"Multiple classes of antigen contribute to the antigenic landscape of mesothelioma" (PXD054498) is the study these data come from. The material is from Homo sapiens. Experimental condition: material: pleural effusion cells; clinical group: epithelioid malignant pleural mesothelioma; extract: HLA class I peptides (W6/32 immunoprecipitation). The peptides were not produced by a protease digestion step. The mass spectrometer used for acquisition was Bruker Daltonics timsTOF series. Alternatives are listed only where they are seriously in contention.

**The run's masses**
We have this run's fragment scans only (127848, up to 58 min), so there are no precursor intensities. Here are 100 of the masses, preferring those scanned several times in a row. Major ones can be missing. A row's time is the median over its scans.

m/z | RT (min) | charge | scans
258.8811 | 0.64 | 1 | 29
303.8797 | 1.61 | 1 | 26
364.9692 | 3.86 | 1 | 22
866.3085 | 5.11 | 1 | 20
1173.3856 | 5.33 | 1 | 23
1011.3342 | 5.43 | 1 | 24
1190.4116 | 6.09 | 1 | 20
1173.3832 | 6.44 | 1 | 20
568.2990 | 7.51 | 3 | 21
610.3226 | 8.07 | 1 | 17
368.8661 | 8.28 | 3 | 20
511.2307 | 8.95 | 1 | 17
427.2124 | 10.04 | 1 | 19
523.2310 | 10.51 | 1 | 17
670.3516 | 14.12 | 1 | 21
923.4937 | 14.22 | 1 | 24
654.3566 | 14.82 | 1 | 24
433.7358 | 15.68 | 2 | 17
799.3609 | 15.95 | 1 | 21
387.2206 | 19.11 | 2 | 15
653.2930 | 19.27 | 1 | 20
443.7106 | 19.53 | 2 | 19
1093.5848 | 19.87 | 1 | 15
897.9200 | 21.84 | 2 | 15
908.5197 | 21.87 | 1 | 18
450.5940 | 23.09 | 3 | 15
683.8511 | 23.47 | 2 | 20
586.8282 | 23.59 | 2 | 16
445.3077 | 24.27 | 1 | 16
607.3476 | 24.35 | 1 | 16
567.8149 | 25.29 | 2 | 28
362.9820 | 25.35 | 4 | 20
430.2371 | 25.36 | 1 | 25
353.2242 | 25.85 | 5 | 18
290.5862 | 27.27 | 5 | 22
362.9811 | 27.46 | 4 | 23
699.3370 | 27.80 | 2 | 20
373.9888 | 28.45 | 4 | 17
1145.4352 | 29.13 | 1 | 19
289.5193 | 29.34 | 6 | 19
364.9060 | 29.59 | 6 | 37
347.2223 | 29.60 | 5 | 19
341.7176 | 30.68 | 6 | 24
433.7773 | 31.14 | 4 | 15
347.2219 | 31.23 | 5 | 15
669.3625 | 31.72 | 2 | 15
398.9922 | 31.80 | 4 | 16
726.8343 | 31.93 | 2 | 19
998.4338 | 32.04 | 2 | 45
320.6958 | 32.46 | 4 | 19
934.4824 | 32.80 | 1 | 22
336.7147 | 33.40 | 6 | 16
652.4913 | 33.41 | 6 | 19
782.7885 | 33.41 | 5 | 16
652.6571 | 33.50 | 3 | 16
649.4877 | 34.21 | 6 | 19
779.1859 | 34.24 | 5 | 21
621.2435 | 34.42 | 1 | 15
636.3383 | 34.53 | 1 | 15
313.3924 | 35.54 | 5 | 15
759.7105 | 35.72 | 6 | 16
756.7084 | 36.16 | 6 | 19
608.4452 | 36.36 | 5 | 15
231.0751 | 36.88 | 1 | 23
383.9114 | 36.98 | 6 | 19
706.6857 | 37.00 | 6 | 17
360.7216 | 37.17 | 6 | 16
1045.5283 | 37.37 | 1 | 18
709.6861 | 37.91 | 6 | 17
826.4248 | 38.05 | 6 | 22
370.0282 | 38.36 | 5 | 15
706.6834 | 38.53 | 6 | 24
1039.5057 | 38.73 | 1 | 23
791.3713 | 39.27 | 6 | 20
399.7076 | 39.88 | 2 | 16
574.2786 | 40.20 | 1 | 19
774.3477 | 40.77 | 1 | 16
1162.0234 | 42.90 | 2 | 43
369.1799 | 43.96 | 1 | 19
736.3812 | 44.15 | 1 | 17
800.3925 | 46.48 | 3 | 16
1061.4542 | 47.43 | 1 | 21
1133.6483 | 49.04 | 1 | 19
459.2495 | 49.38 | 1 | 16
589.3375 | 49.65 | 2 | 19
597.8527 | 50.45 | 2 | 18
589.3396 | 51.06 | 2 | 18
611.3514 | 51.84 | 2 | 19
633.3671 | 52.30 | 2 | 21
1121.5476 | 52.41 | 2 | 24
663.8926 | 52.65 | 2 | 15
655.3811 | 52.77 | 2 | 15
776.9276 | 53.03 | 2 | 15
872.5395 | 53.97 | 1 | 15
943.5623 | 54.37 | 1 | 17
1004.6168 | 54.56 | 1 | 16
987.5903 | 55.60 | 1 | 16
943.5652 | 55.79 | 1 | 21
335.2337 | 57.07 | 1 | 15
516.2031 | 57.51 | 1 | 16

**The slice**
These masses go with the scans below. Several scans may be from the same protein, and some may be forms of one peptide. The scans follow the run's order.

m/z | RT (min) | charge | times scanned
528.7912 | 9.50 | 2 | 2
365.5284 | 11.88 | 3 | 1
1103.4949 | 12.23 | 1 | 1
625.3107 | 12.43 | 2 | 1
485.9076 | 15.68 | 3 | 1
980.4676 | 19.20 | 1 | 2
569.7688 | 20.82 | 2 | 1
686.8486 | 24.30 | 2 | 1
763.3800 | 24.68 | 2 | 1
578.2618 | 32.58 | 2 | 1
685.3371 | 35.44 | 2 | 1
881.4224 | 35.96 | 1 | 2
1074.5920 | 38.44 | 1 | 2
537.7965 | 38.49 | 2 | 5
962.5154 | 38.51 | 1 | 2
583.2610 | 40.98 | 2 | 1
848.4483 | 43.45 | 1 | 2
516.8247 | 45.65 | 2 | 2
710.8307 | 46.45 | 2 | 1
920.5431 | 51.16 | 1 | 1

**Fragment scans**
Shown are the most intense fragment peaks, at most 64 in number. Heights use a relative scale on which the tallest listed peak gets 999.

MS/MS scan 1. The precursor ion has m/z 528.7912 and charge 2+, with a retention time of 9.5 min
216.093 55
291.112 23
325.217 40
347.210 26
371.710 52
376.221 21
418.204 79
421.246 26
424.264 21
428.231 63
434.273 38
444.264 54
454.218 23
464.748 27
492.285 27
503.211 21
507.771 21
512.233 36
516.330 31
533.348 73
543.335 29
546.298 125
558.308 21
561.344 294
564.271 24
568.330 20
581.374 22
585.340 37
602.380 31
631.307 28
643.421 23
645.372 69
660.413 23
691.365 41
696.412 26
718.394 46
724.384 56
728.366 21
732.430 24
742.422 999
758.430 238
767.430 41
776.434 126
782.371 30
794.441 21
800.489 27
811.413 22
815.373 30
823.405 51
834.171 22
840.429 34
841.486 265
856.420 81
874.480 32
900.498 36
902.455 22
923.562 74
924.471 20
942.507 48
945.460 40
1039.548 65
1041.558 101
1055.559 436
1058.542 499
Likeliest peptide: SQVPVKHVY (prob. 0.99)
Peak labels: 418.204 (y3), 546.298 (y4), 645.372 (y5), 742.422 (y6), 371.710 (y6++), 841.486 (y7), 421.246 (y7++), 216.093 (b2), 776.434 (b7), 758.430 (b7-H2O), 325.217 (int(PVK)), 561.344 (int(PVKHV))

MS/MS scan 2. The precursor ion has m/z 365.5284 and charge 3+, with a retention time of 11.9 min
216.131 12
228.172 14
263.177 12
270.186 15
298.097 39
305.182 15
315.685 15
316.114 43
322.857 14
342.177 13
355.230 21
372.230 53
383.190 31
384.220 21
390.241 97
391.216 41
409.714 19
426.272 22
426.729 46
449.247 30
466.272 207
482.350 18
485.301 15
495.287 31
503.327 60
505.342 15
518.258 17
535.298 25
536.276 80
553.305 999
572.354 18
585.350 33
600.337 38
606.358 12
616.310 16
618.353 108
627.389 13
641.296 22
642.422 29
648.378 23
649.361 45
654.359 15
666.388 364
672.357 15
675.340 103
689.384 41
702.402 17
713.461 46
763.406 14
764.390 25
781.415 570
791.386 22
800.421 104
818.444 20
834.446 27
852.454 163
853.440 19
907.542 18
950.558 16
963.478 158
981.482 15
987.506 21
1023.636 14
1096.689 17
Likeliest peptide: LEADYDKKL (prob. 0.99)
Peak labels: 503.327 (y4), 666.388 (y5), 781.415 (y6), 391.216 (y6++), 852.454 (y7), 426.729 (y7++), 981.482 (y8), 963.478 (b8), 485.301 (y4-H2O), 648.378 (y5-H2O), 649.361 (y5-NH3), 763.406 (y6-H2O), 764.390 (y6-NH3), 834.446 (y7-H2O), 316.114 (int(EAD)), 372.230 (int(DKK)), 535.298 (int(YDKK))

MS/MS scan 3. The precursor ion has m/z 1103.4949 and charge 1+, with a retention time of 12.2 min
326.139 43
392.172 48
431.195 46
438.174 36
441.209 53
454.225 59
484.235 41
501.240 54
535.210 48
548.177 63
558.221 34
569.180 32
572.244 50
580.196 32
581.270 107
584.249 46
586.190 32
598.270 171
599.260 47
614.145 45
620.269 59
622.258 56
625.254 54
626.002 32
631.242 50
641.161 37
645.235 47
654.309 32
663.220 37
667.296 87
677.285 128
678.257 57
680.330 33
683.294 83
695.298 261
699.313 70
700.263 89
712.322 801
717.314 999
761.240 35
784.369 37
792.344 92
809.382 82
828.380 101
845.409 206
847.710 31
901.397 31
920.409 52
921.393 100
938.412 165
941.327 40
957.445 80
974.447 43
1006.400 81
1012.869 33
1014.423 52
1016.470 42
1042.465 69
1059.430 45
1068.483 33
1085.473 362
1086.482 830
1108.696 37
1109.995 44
Likeliest peptide: EEKPNNPEF (prob. 0.99)
Peak labels: 392.172 (y3), 620.269 (y5), 717.314 (y6), 845.409 (y7), 974.447 (y8), 484.235 (b4), 598.270 (b5), 712.322 (b6), 809.382 (b7), 938.412 (b8), 699.313 (y6-H2O), 828.380 (y7-NH3), 695.298 (b6-NH3), 792.344 (b7-NH3), 920.409 (b8-H2O), 921.393 (b8-NH3), 1085.473 (p-H2O), 1086.482 (p-NH3), 326.139 (int(PNN))

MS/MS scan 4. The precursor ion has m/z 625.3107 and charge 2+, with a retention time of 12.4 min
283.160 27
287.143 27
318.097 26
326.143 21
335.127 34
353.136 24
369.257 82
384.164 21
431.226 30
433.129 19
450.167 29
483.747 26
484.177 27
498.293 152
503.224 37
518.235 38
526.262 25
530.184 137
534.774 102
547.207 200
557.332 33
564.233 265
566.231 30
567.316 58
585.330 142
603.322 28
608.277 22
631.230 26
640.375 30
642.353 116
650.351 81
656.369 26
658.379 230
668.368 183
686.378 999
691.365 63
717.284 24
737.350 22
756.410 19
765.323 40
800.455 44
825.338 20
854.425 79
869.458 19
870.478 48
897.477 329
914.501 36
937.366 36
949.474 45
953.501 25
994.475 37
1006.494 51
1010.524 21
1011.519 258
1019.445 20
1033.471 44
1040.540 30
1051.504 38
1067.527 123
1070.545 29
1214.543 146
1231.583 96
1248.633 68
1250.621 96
Likeliest peptide: RVLESTPNNGY (prob. 0.99)
Peak labels: 353.136 (y3), 564.233 (y5), 994.475 (y9), 369.257 (b3), 498.293 (b4), 585.330 (b5), 686.378 (b6), 897.477 (b8), 1011.519 (b9), 534.774 (b10++), 335.127 (y3-H2O), 450.167 (y4-NH3), 547.207 (y5-NH3), 567.316 (b5-H2O), 668.368 (b6-H2O), 1051.504 (b10-NH3), 526.262 (b10-NH3++), 557.332 (a5), 658.379 (a6), 326.143 (int(PNN))

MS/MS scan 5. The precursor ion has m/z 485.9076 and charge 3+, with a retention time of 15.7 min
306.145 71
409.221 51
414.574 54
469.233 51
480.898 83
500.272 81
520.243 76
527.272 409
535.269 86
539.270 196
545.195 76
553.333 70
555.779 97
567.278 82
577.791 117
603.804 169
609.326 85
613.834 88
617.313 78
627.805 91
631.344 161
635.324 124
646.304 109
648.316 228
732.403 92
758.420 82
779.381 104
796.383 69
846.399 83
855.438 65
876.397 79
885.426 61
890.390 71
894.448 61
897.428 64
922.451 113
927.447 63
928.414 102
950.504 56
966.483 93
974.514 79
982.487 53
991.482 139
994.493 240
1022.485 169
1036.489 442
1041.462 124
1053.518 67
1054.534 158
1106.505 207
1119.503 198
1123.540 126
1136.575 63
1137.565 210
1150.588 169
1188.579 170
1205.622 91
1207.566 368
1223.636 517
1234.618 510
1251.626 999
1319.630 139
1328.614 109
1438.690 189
Likeliest peptide: KEFDKKYNPTW (prob. 0.95)
Peak labels: 306.145 (y2), 520.243 (b4), 648.316 (b5), 1053.518 (b8), 527.272 (b8++), 1150.588 (b9), 1251.626 (b10), 758.420 (b6-H2O), 922.451 (b7-NH3), 1036.489 (b8-NH3), 567.278 (b9-NH3++), 1234.618 (b10-NH3), 617.313 (b10-H2O++), 1223.636 (a10)

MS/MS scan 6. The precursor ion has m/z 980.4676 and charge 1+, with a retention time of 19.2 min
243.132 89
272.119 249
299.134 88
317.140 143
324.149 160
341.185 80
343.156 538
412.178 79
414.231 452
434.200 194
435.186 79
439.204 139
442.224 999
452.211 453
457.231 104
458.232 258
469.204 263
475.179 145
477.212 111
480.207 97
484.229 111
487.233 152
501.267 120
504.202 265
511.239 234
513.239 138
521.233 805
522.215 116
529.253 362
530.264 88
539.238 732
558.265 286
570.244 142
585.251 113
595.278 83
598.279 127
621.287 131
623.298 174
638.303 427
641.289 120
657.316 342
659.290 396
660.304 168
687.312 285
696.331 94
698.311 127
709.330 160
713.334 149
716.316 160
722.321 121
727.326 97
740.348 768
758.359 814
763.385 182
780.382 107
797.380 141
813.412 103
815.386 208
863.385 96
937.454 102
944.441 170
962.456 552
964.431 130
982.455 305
Likeliest peptide: AEAAVSQTGF (prob. 0.99)
Peak labels: 324.149 (y3), 452.211 (y4), 539.238 (y5), 638.303 (y6), 709.330 (y7), 780.382 (y8), 272.119 (b3), 343.156 (b4), 442.224 (b5), 529.253 (b6), 657.316 (b7), 758.359 (b8), 815.386 (b9), 434.200 (y4-H2O), 521.233 (y5-H2O), 522.215 (y5-NH3), 621.287 (y6-NH3), 511.239 (b6-H2O), 740.348 (b8-H2O), 797.380 (b9-H2O), 414.231 (a5), 501.267 (a6), 962.456 (p-H2O), 299.134 (int(SQT-H2O)), 317.140 (int(SQT)), 530.264 (b6 isotope)

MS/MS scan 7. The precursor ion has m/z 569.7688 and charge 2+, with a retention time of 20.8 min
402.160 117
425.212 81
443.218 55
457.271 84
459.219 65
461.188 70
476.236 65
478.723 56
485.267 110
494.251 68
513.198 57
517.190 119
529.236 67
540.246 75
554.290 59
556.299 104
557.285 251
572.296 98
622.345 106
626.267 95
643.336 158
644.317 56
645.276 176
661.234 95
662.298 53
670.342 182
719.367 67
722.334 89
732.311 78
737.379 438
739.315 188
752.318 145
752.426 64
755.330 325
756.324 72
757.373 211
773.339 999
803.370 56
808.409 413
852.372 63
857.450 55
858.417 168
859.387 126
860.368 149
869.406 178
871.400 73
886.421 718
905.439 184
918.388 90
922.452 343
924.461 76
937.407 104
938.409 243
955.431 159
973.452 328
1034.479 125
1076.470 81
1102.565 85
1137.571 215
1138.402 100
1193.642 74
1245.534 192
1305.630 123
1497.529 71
Likeliest peptide: DTNADKQLSF (prob. 0.99)
Peak labels: 494.251 (y4), 622.345 (y5), 737.379 (y6), 808.409 (y7), 922.452 (y8), 402.160 (b4), 517.190 (b5), 645.276 (b6), 773.339 (b7), 886.421 (b8), 973.452 (b9), 476.236 (y4-H2O), 719.367 (y6-H2O), 905.439 (y8-NH3), 755.330 (b7-H2O), 756.324 (b7-NH3), 869.406 (b8-NH3), 955.431 (b9-H2O), 478.723 (b9-NH3++), 858.417 (a8), 443.218 (int(ADKQ)), 457.271 (int(KQLS)), 485.267 (int(DKQL))

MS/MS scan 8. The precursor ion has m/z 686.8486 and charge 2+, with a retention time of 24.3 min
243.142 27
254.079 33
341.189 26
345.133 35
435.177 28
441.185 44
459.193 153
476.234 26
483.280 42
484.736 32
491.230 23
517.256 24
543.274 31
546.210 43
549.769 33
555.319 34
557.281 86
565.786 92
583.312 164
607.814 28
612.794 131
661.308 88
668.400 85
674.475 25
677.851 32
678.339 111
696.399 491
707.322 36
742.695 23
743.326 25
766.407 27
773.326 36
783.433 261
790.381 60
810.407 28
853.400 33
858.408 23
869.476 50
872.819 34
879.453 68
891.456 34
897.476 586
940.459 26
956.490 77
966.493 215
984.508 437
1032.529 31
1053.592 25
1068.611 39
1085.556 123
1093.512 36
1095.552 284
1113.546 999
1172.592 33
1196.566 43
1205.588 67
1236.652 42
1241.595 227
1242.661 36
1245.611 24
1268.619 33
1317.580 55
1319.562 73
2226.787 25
Likeliest peptide: SPRELLSNSEQL (prob. 0.99)
Peak labels: 476.234 (y4), 790.381 (y7), 1032.529 (y9), 341.189 (b3), 583.312 (b5), 696.399 (b6), 783.433 (b7), 897.476 (b8), 984.508 (b9), 1113.546 (b10), 557.281 (b10++), 1241.595 (b11), 459.193 (y4-NH3), 1268.619 (y11-NH3), 766.407 (b7-NH3), 879.453 (b8-H2O), 966.493 (b9-H2O), 1095.552 (b10-H2O), 612.794 (b11-NH3++), 555.319 (a5), 668.400 (a6), 869.476 (a8), 1085.556 (a10), 677.851 (p-H2O++), 678.339 (p-NH3++), 345.133 (int(SEQ))

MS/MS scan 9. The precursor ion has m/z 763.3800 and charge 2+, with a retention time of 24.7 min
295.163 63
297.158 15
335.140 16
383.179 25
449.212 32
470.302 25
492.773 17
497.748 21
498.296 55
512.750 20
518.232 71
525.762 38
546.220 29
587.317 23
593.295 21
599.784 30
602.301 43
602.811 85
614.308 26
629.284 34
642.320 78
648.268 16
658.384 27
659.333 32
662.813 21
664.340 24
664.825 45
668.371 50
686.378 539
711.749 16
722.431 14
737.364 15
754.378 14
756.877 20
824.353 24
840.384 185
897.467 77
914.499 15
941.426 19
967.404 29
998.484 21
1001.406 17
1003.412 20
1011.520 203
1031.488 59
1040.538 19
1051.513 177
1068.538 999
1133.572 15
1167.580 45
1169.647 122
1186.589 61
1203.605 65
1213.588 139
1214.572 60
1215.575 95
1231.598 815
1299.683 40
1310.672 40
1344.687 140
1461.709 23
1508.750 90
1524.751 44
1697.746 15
Compared with scan 4, the neutral mass is about 276.14 Da heavier. Recurring here: that scan's b4, b6, b8 and b9. Shifted by that mass: scan 4's y3 to 629.284 (y5 here), y5 to 840.384 (y7 here).
Likeliest peptide: RVLESTPNNGYLY (prob. 0.99)
Peak labels: 295.163 (y2), 629.284 (y5), 840.384 (y7), 941.426 (y8), 498.296 (b4), 686.378 (b6), 897.467 (b8), 1011.520 (b9), 1068.538 (b10), 1231.598 (b11), 1344.687 (b12), 668.371 (b6-H2O), 497.748 (b9-NH3++), 1051.513 (b10-NH3), 525.762 (b10-H2O++), 1213.588 (b11-H2O), 1214.572 (b11-NH3), 664.340 (b12-NH3++), 470.302 (a4), 658.384 (a6), 1040.538 (a10), 1203.605 (a11), 754.378 (p-H2O++), 546.220 (int(PNNGY))

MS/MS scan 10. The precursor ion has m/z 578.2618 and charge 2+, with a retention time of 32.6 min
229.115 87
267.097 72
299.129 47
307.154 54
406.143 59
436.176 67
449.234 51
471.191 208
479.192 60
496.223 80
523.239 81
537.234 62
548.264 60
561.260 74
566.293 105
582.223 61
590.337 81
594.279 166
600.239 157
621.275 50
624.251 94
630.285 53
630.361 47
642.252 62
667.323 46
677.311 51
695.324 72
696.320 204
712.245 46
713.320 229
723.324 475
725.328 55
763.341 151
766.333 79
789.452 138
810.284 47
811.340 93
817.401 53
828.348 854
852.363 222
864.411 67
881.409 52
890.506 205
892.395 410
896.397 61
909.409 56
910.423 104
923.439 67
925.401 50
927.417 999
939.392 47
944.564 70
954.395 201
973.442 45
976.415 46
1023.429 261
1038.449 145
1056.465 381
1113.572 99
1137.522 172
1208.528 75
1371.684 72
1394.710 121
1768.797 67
Likeliest peptide: VEVDLEHEW (prob. 0.99)
Peak labels: 471.191 (y3), 600.239 (y4), 713.320 (y5), 828.348 (y6), 927.417 (y7), 1056.465 (y8), 229.115 (b2), 582.223 (y4-H2O), 909.409 (y7-H2O), 1038.449 (y8-H2O), 667.323 (b6-H2O)

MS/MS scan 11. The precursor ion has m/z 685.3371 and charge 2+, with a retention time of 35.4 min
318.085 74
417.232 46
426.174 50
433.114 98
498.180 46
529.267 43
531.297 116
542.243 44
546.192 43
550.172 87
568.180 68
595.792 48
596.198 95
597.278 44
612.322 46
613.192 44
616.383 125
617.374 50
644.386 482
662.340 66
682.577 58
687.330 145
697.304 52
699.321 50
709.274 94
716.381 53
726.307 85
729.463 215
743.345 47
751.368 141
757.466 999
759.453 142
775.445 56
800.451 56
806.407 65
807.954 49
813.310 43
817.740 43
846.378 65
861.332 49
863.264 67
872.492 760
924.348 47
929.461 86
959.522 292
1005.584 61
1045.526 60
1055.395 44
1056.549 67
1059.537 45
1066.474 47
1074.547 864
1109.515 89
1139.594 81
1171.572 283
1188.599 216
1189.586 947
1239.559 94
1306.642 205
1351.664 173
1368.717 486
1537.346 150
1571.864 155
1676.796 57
Likeliest peptide: IFRNILDSDNY (prob. 0.99)
Peak labels: 498.180 (y4), 1109.515 (y9), 531.297 (b4), 644.386 (b5), 757.466 (b6), 872.492 (b7), 959.522 (b8), 1074.547 (b9), 1188.599 (b10), 1239.559 (y10-NH3), 1056.549 (b9-H2O), 529.267 (b9-NH3++), 1171.572 (b10-NH3), 616.383 (a5), 729.463 (a6), 318.085 (int(DSD))

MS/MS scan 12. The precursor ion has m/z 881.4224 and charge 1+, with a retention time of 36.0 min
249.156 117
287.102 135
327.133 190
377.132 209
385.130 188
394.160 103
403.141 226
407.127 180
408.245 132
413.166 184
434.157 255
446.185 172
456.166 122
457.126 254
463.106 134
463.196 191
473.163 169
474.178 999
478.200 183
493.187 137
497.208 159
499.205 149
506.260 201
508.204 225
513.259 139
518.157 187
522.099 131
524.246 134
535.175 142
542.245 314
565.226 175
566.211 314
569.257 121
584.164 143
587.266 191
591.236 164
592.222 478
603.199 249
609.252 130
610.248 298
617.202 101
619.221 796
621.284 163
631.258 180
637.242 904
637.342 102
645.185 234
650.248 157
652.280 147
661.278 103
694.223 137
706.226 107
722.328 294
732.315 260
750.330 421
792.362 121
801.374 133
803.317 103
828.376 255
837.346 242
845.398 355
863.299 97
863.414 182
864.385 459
Likeliest peptide: DETGAYLI (prob. 0.98)
Peak labels: 408.245 (y3), 637.342 (y6), 403.141 (b4), 474.178 (b5), 637.242 (b6), 750.330 (b7), 385.130 (b4-H2O), 456.166 (b5-H2O), 619.221 (b6-H2O), 732.315 (b7-H2O), 446.185 (a5), 609.252 (a6), 722.328 (a7), 863.414 (p-H2O), 864.385 (p-NH3)

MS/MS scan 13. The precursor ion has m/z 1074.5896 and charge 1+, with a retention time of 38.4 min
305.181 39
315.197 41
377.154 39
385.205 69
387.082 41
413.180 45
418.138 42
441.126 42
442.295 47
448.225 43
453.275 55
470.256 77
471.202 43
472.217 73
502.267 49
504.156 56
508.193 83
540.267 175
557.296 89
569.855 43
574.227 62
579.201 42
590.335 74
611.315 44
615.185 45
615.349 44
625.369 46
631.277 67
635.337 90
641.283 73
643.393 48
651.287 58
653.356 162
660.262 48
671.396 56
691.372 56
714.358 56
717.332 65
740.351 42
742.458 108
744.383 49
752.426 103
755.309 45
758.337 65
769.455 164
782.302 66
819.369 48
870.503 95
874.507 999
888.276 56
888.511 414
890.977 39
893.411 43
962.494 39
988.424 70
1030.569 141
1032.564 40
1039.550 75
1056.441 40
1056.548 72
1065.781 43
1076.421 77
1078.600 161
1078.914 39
Likeliest peptide: AEIRSLVTW (prob. 0.99)
Peak labels: 874.507 (y7), 470.256 (b4), 557.296 (b5), 769.455 (b7), 870.503 (b8), 744.383 (y6-NH3), 540.267 (b5-NH3), 653.356 (b6-NH3), 752.426 (b7-NH3), 1056.548 (p-H2O)

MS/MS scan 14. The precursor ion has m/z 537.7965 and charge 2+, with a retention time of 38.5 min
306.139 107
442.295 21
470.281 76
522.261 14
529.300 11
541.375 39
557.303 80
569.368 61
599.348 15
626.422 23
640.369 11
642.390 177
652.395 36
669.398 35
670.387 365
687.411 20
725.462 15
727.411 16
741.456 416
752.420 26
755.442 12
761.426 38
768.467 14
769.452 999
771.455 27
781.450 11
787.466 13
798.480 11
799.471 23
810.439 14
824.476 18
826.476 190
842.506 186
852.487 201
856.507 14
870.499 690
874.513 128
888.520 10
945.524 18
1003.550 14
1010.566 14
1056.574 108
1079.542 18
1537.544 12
Same neutral mass as scan 13, at another charge and at about the same time. Shared peaks include scan 13's b5, b7, b8 and y7.
Likeliest peptide: AEIRSLVTW (prob. 0.99)
Peak labels: 306.139 (y2), 761.426 (y6), 874.513 (y7), 1003.550 (y8), 470.281 (b4), 557.303 (b5), 670.387 (b6), 769.452 (b7), 870.499 (b8), 856.507 (y7-H2O), 752.420 (b7-NH3), 852.487 (b8-H2O), 529.300 (a5), 642.390 (a6), 741.456 (a7), 842.506 (a8)

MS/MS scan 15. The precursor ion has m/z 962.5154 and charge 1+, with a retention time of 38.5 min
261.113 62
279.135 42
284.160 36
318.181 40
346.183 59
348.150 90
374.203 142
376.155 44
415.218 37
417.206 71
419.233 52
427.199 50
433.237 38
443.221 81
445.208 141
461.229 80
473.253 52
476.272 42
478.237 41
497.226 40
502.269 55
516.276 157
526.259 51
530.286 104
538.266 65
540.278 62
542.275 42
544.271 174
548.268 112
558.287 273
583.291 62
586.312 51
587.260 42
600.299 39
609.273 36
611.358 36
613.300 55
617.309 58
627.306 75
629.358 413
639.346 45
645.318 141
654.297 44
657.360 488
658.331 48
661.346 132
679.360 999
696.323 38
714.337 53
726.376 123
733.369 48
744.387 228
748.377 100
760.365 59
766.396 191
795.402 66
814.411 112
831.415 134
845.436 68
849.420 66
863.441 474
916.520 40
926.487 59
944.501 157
Likeliest peptide: VPSPYLSSL (prob. 0.99)
Peak labels: 679.360 (y6), 766.396 (y7), 863.441 (y8), 284.160 (b3), 544.271 (b5), 657.360 (b6), 744.387 (b7), 831.415 (b8), 661.346 (y6-H2O), 748.377 (y7-H2O), 845.436 (y8-H2O), 526.259 (b5-H2O), 639.346 (b6-H2O), 726.376 (b7-H2O), 516.276 (a5), 629.358 (a6), 944.501 (p-H2O), 348.150 (int(SPY)), 374.203 (int(PYL)), 445.208 (int(PSPY)), 461.229 (int(SPYL)), 548.268 (int(PYLSS)), 558.287 (int(PSPYL)), 645.318 (int(PSPYLS))

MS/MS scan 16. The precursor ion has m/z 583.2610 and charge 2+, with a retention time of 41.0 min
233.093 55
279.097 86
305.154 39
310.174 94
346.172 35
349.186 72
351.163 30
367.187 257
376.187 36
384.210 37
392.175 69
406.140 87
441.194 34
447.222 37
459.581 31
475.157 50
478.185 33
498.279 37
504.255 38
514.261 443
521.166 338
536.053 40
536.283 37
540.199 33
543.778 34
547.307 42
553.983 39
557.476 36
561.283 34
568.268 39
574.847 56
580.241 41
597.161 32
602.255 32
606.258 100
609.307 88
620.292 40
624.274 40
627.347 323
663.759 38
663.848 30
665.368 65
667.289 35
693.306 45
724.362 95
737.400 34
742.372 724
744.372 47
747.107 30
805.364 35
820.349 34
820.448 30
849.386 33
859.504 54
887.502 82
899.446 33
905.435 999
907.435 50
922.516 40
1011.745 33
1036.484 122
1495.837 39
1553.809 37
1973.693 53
Likeliest peptide: EMYDIFGKY (prob. 0.99)
Peak labels: 310.174 (y2), 514.261 (y4), 627.347 (y5), 742.372 (y6), 905.435 (y7), 1036.484 (y8), 349.186 (y3-H2O), 724.362 (y6-H2O), 406.140 (b3-H2O), 521.166 (b4-H2O), 233.093 (a2), 279.097 (int(YD)), 376.187 (int(DIF)), 392.175 (int(YDI))

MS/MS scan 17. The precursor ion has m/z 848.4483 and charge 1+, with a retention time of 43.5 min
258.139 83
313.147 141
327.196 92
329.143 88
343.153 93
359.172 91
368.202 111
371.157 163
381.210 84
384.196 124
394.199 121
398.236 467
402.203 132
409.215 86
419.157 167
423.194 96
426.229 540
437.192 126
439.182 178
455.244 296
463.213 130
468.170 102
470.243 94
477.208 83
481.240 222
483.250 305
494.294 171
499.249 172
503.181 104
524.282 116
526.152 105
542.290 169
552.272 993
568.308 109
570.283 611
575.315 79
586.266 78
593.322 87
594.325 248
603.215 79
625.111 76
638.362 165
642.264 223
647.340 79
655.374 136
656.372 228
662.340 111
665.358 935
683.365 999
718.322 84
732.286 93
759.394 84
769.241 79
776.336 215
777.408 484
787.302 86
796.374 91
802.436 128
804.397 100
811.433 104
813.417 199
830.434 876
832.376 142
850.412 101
Likeliest peptide: APSGIGSIF (prob. 0.99)
Peak labels: 593.322 (y6), 777.408 (y8), 313.147 (b4), 426.229 (b5), 483.250 (b6), 570.283 (b7), 683.365 (b8), 575.315 (y6-H2O), 662.340 (y7-H2O), 759.394 (y8-H2O), 552.272 (b7-H2O), 665.358 (b8-H2O), 398.236 (a5), 542.290 (a7), 655.374 (a8), 830.434 (p-H2O), 258.139 (int(SGI)), 499.249 (int(PSGIGS))

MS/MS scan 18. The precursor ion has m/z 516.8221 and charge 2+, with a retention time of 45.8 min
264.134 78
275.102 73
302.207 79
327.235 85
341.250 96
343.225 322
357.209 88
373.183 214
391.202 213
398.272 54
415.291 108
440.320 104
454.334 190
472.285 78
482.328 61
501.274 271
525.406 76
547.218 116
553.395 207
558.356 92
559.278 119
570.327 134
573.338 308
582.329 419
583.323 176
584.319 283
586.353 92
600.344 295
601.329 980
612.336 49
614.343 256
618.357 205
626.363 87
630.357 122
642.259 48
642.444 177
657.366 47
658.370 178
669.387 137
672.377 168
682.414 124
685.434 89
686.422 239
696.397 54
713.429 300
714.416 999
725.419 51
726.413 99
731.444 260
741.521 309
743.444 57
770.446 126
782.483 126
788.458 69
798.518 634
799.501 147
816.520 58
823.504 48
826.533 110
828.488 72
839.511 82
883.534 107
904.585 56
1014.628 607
Likeliest peptide: QYVKVLLGL (prob. 0.99)
Peak labels: 302.207 (y3), 415.291 (y4), 741.521 (y7), 904.585 (y8), 618.357 (b5), 731.444 (b6), 275.102 (b2-NH3), 373.183 (b3-H2O), 600.344 (b5-H2O), 601.329 (b5-NH3), 713.429 (b6-H2O), 714.416 (b6-NH3), 883.534 (b8-H2O), 264.134 (a2), 327.235 (int(VKV)), 341.250 (int(KVL)), 440.320 (int(VKVL)), 454.334 (int(KVLL))

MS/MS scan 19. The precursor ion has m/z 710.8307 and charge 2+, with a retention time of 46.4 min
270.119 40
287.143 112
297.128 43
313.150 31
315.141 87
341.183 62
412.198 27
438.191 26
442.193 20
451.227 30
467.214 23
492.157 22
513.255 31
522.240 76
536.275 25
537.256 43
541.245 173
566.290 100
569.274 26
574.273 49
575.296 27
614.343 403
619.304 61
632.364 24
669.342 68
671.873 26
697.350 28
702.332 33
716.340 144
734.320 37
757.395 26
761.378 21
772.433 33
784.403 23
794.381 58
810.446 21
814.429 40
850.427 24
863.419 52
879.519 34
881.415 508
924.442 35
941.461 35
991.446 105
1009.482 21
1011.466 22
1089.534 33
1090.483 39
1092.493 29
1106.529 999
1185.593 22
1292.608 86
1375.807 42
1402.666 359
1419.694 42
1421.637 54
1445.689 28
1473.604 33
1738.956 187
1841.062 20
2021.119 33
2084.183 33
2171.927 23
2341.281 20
Likeliest peptide: QWPQPDKPMFF (prob. 0.99)
Peak labels: 313.150 (y2), 541.245 (y4), 669.342 (y5), 881.415 (y7), 1009.482 (y8), 1106.529 (y9), 1292.608 (y10), 315.141 (b2), 412.198 (b3), 991.446 (y8-H2O), 297.128 (b2-H2O), 522.240 (b4-H2O), 619.304 (b5-H2O), 734.320 (b6-H2O), 863.419 (b7-NH3), 1090.483 (b9-H2O), 287.143 (a2), 702.332 (p-NH3++), 341.183 (int(PDK)), 438.191 (int(PQPD)), 566.290 (int(PQPDK)), 569.274 (int(PDKPM)), 716.340 (int(PDKPMF))

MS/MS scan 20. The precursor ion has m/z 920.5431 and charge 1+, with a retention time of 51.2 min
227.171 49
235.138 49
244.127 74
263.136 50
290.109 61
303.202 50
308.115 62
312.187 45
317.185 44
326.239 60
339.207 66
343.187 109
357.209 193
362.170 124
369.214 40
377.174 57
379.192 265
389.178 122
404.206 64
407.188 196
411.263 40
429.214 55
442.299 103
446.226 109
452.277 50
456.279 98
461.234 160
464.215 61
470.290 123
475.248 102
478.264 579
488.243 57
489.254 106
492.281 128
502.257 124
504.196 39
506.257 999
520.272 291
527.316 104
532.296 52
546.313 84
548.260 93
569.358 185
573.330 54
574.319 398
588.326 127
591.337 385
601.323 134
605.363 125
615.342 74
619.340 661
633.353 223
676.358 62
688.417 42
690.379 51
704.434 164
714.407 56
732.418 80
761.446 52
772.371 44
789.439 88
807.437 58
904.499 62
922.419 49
Likeliest peptide: VYSGVILGI (prob. 0.99)
Peak labels: 263.136 (b2), 407.188 (b4), 506.257 (b5), 619.340 (b6), 732.418 (b7), 789.439 (b8), 389.178 (b4-H2O), 488.243 (b5-H2O), 601.323 (b6-H2O), 714.407 (b7-H2O), 235.138 (a2), 379.192 (a4), 478.264 (a5), 591.337 (a6), 704.434 (a7), 761.446 (a8), 244.127 (int(SGV)), 290.109 (int(YSG-H2O)), 308.115 (int(YSG)), 326.239 (int(VIL)), 357.209 (int(SGVI))

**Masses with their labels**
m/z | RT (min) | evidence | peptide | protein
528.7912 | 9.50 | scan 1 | SQVPVKHVY | KCTD5
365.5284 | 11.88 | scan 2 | LEADYDKKL | UPF1
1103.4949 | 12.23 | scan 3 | EEKPNNPEF | IFIT3
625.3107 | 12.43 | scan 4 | RVLESTPNNGY | IFIT3
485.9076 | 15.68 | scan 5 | KEFDKKYNPTW | DYNLL1 (or a close relative)
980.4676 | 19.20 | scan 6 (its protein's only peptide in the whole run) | AEAAVSQTGF | AGGF1 (rests on one peptide)
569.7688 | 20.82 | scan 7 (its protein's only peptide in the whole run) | DTNADKQLSF | S100A9 (rests on one peptide)
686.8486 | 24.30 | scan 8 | SPRELLSNSEQL | IFIT3
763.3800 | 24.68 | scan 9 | RVLESTPNNGYLY | IFIT3
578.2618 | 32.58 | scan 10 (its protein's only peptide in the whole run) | VEVDLEHEW | CAD (rests on one peptide)
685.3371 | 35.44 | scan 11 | IFRNILDSDNY | EXOC6B
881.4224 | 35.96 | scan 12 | DETGAYLI | KCTD5 (or a close relative)
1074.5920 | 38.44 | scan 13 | AEIRSLVTW | IFIT3 (or a close relative)
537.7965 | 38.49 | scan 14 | AEIRSLVTW | IFIT3 (or a close relative)
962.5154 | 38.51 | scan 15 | VPSPYLSSL | INO80E
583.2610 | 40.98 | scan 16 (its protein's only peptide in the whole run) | EMYDIFGKY | SF3B6 (rests on one peptide)
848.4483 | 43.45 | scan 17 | APSGIGSIF | IFIT3
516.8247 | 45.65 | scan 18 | QYVKVLLGL | IFIT3
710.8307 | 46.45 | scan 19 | QWPQPDKPMFF | UPF1
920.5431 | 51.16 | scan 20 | VYSGVILGI | INTS8

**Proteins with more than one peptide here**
- Scans 1 and 12: 2 peptides of BTB/POZ domain-containing protein KCTD5 (KCTD5, Q9NXV2). These scans cover residues 85-92 and 150-158 of its 234 residues. 1 of the peptides could also come from a close relative.
- Scans 2 and 19: 2 peptides of Regulator of nonsense transcripts 1 (UPF1, Q92900). These scans cover residues 312-320 and 749-759 of its 1129 residues.
- Scans 3, 4, 8, 9, 13, 14, 17 and 18: 7 peptides of Interferon-induced protein with tetratricopeptide repeats 3 (IFIT3, O14879). These scans cover residues 89-97, 164-172, 207-215, 266-278, 449-457 and 478-489 of its 490 residues. 1 of the peptides could also come from a close relative.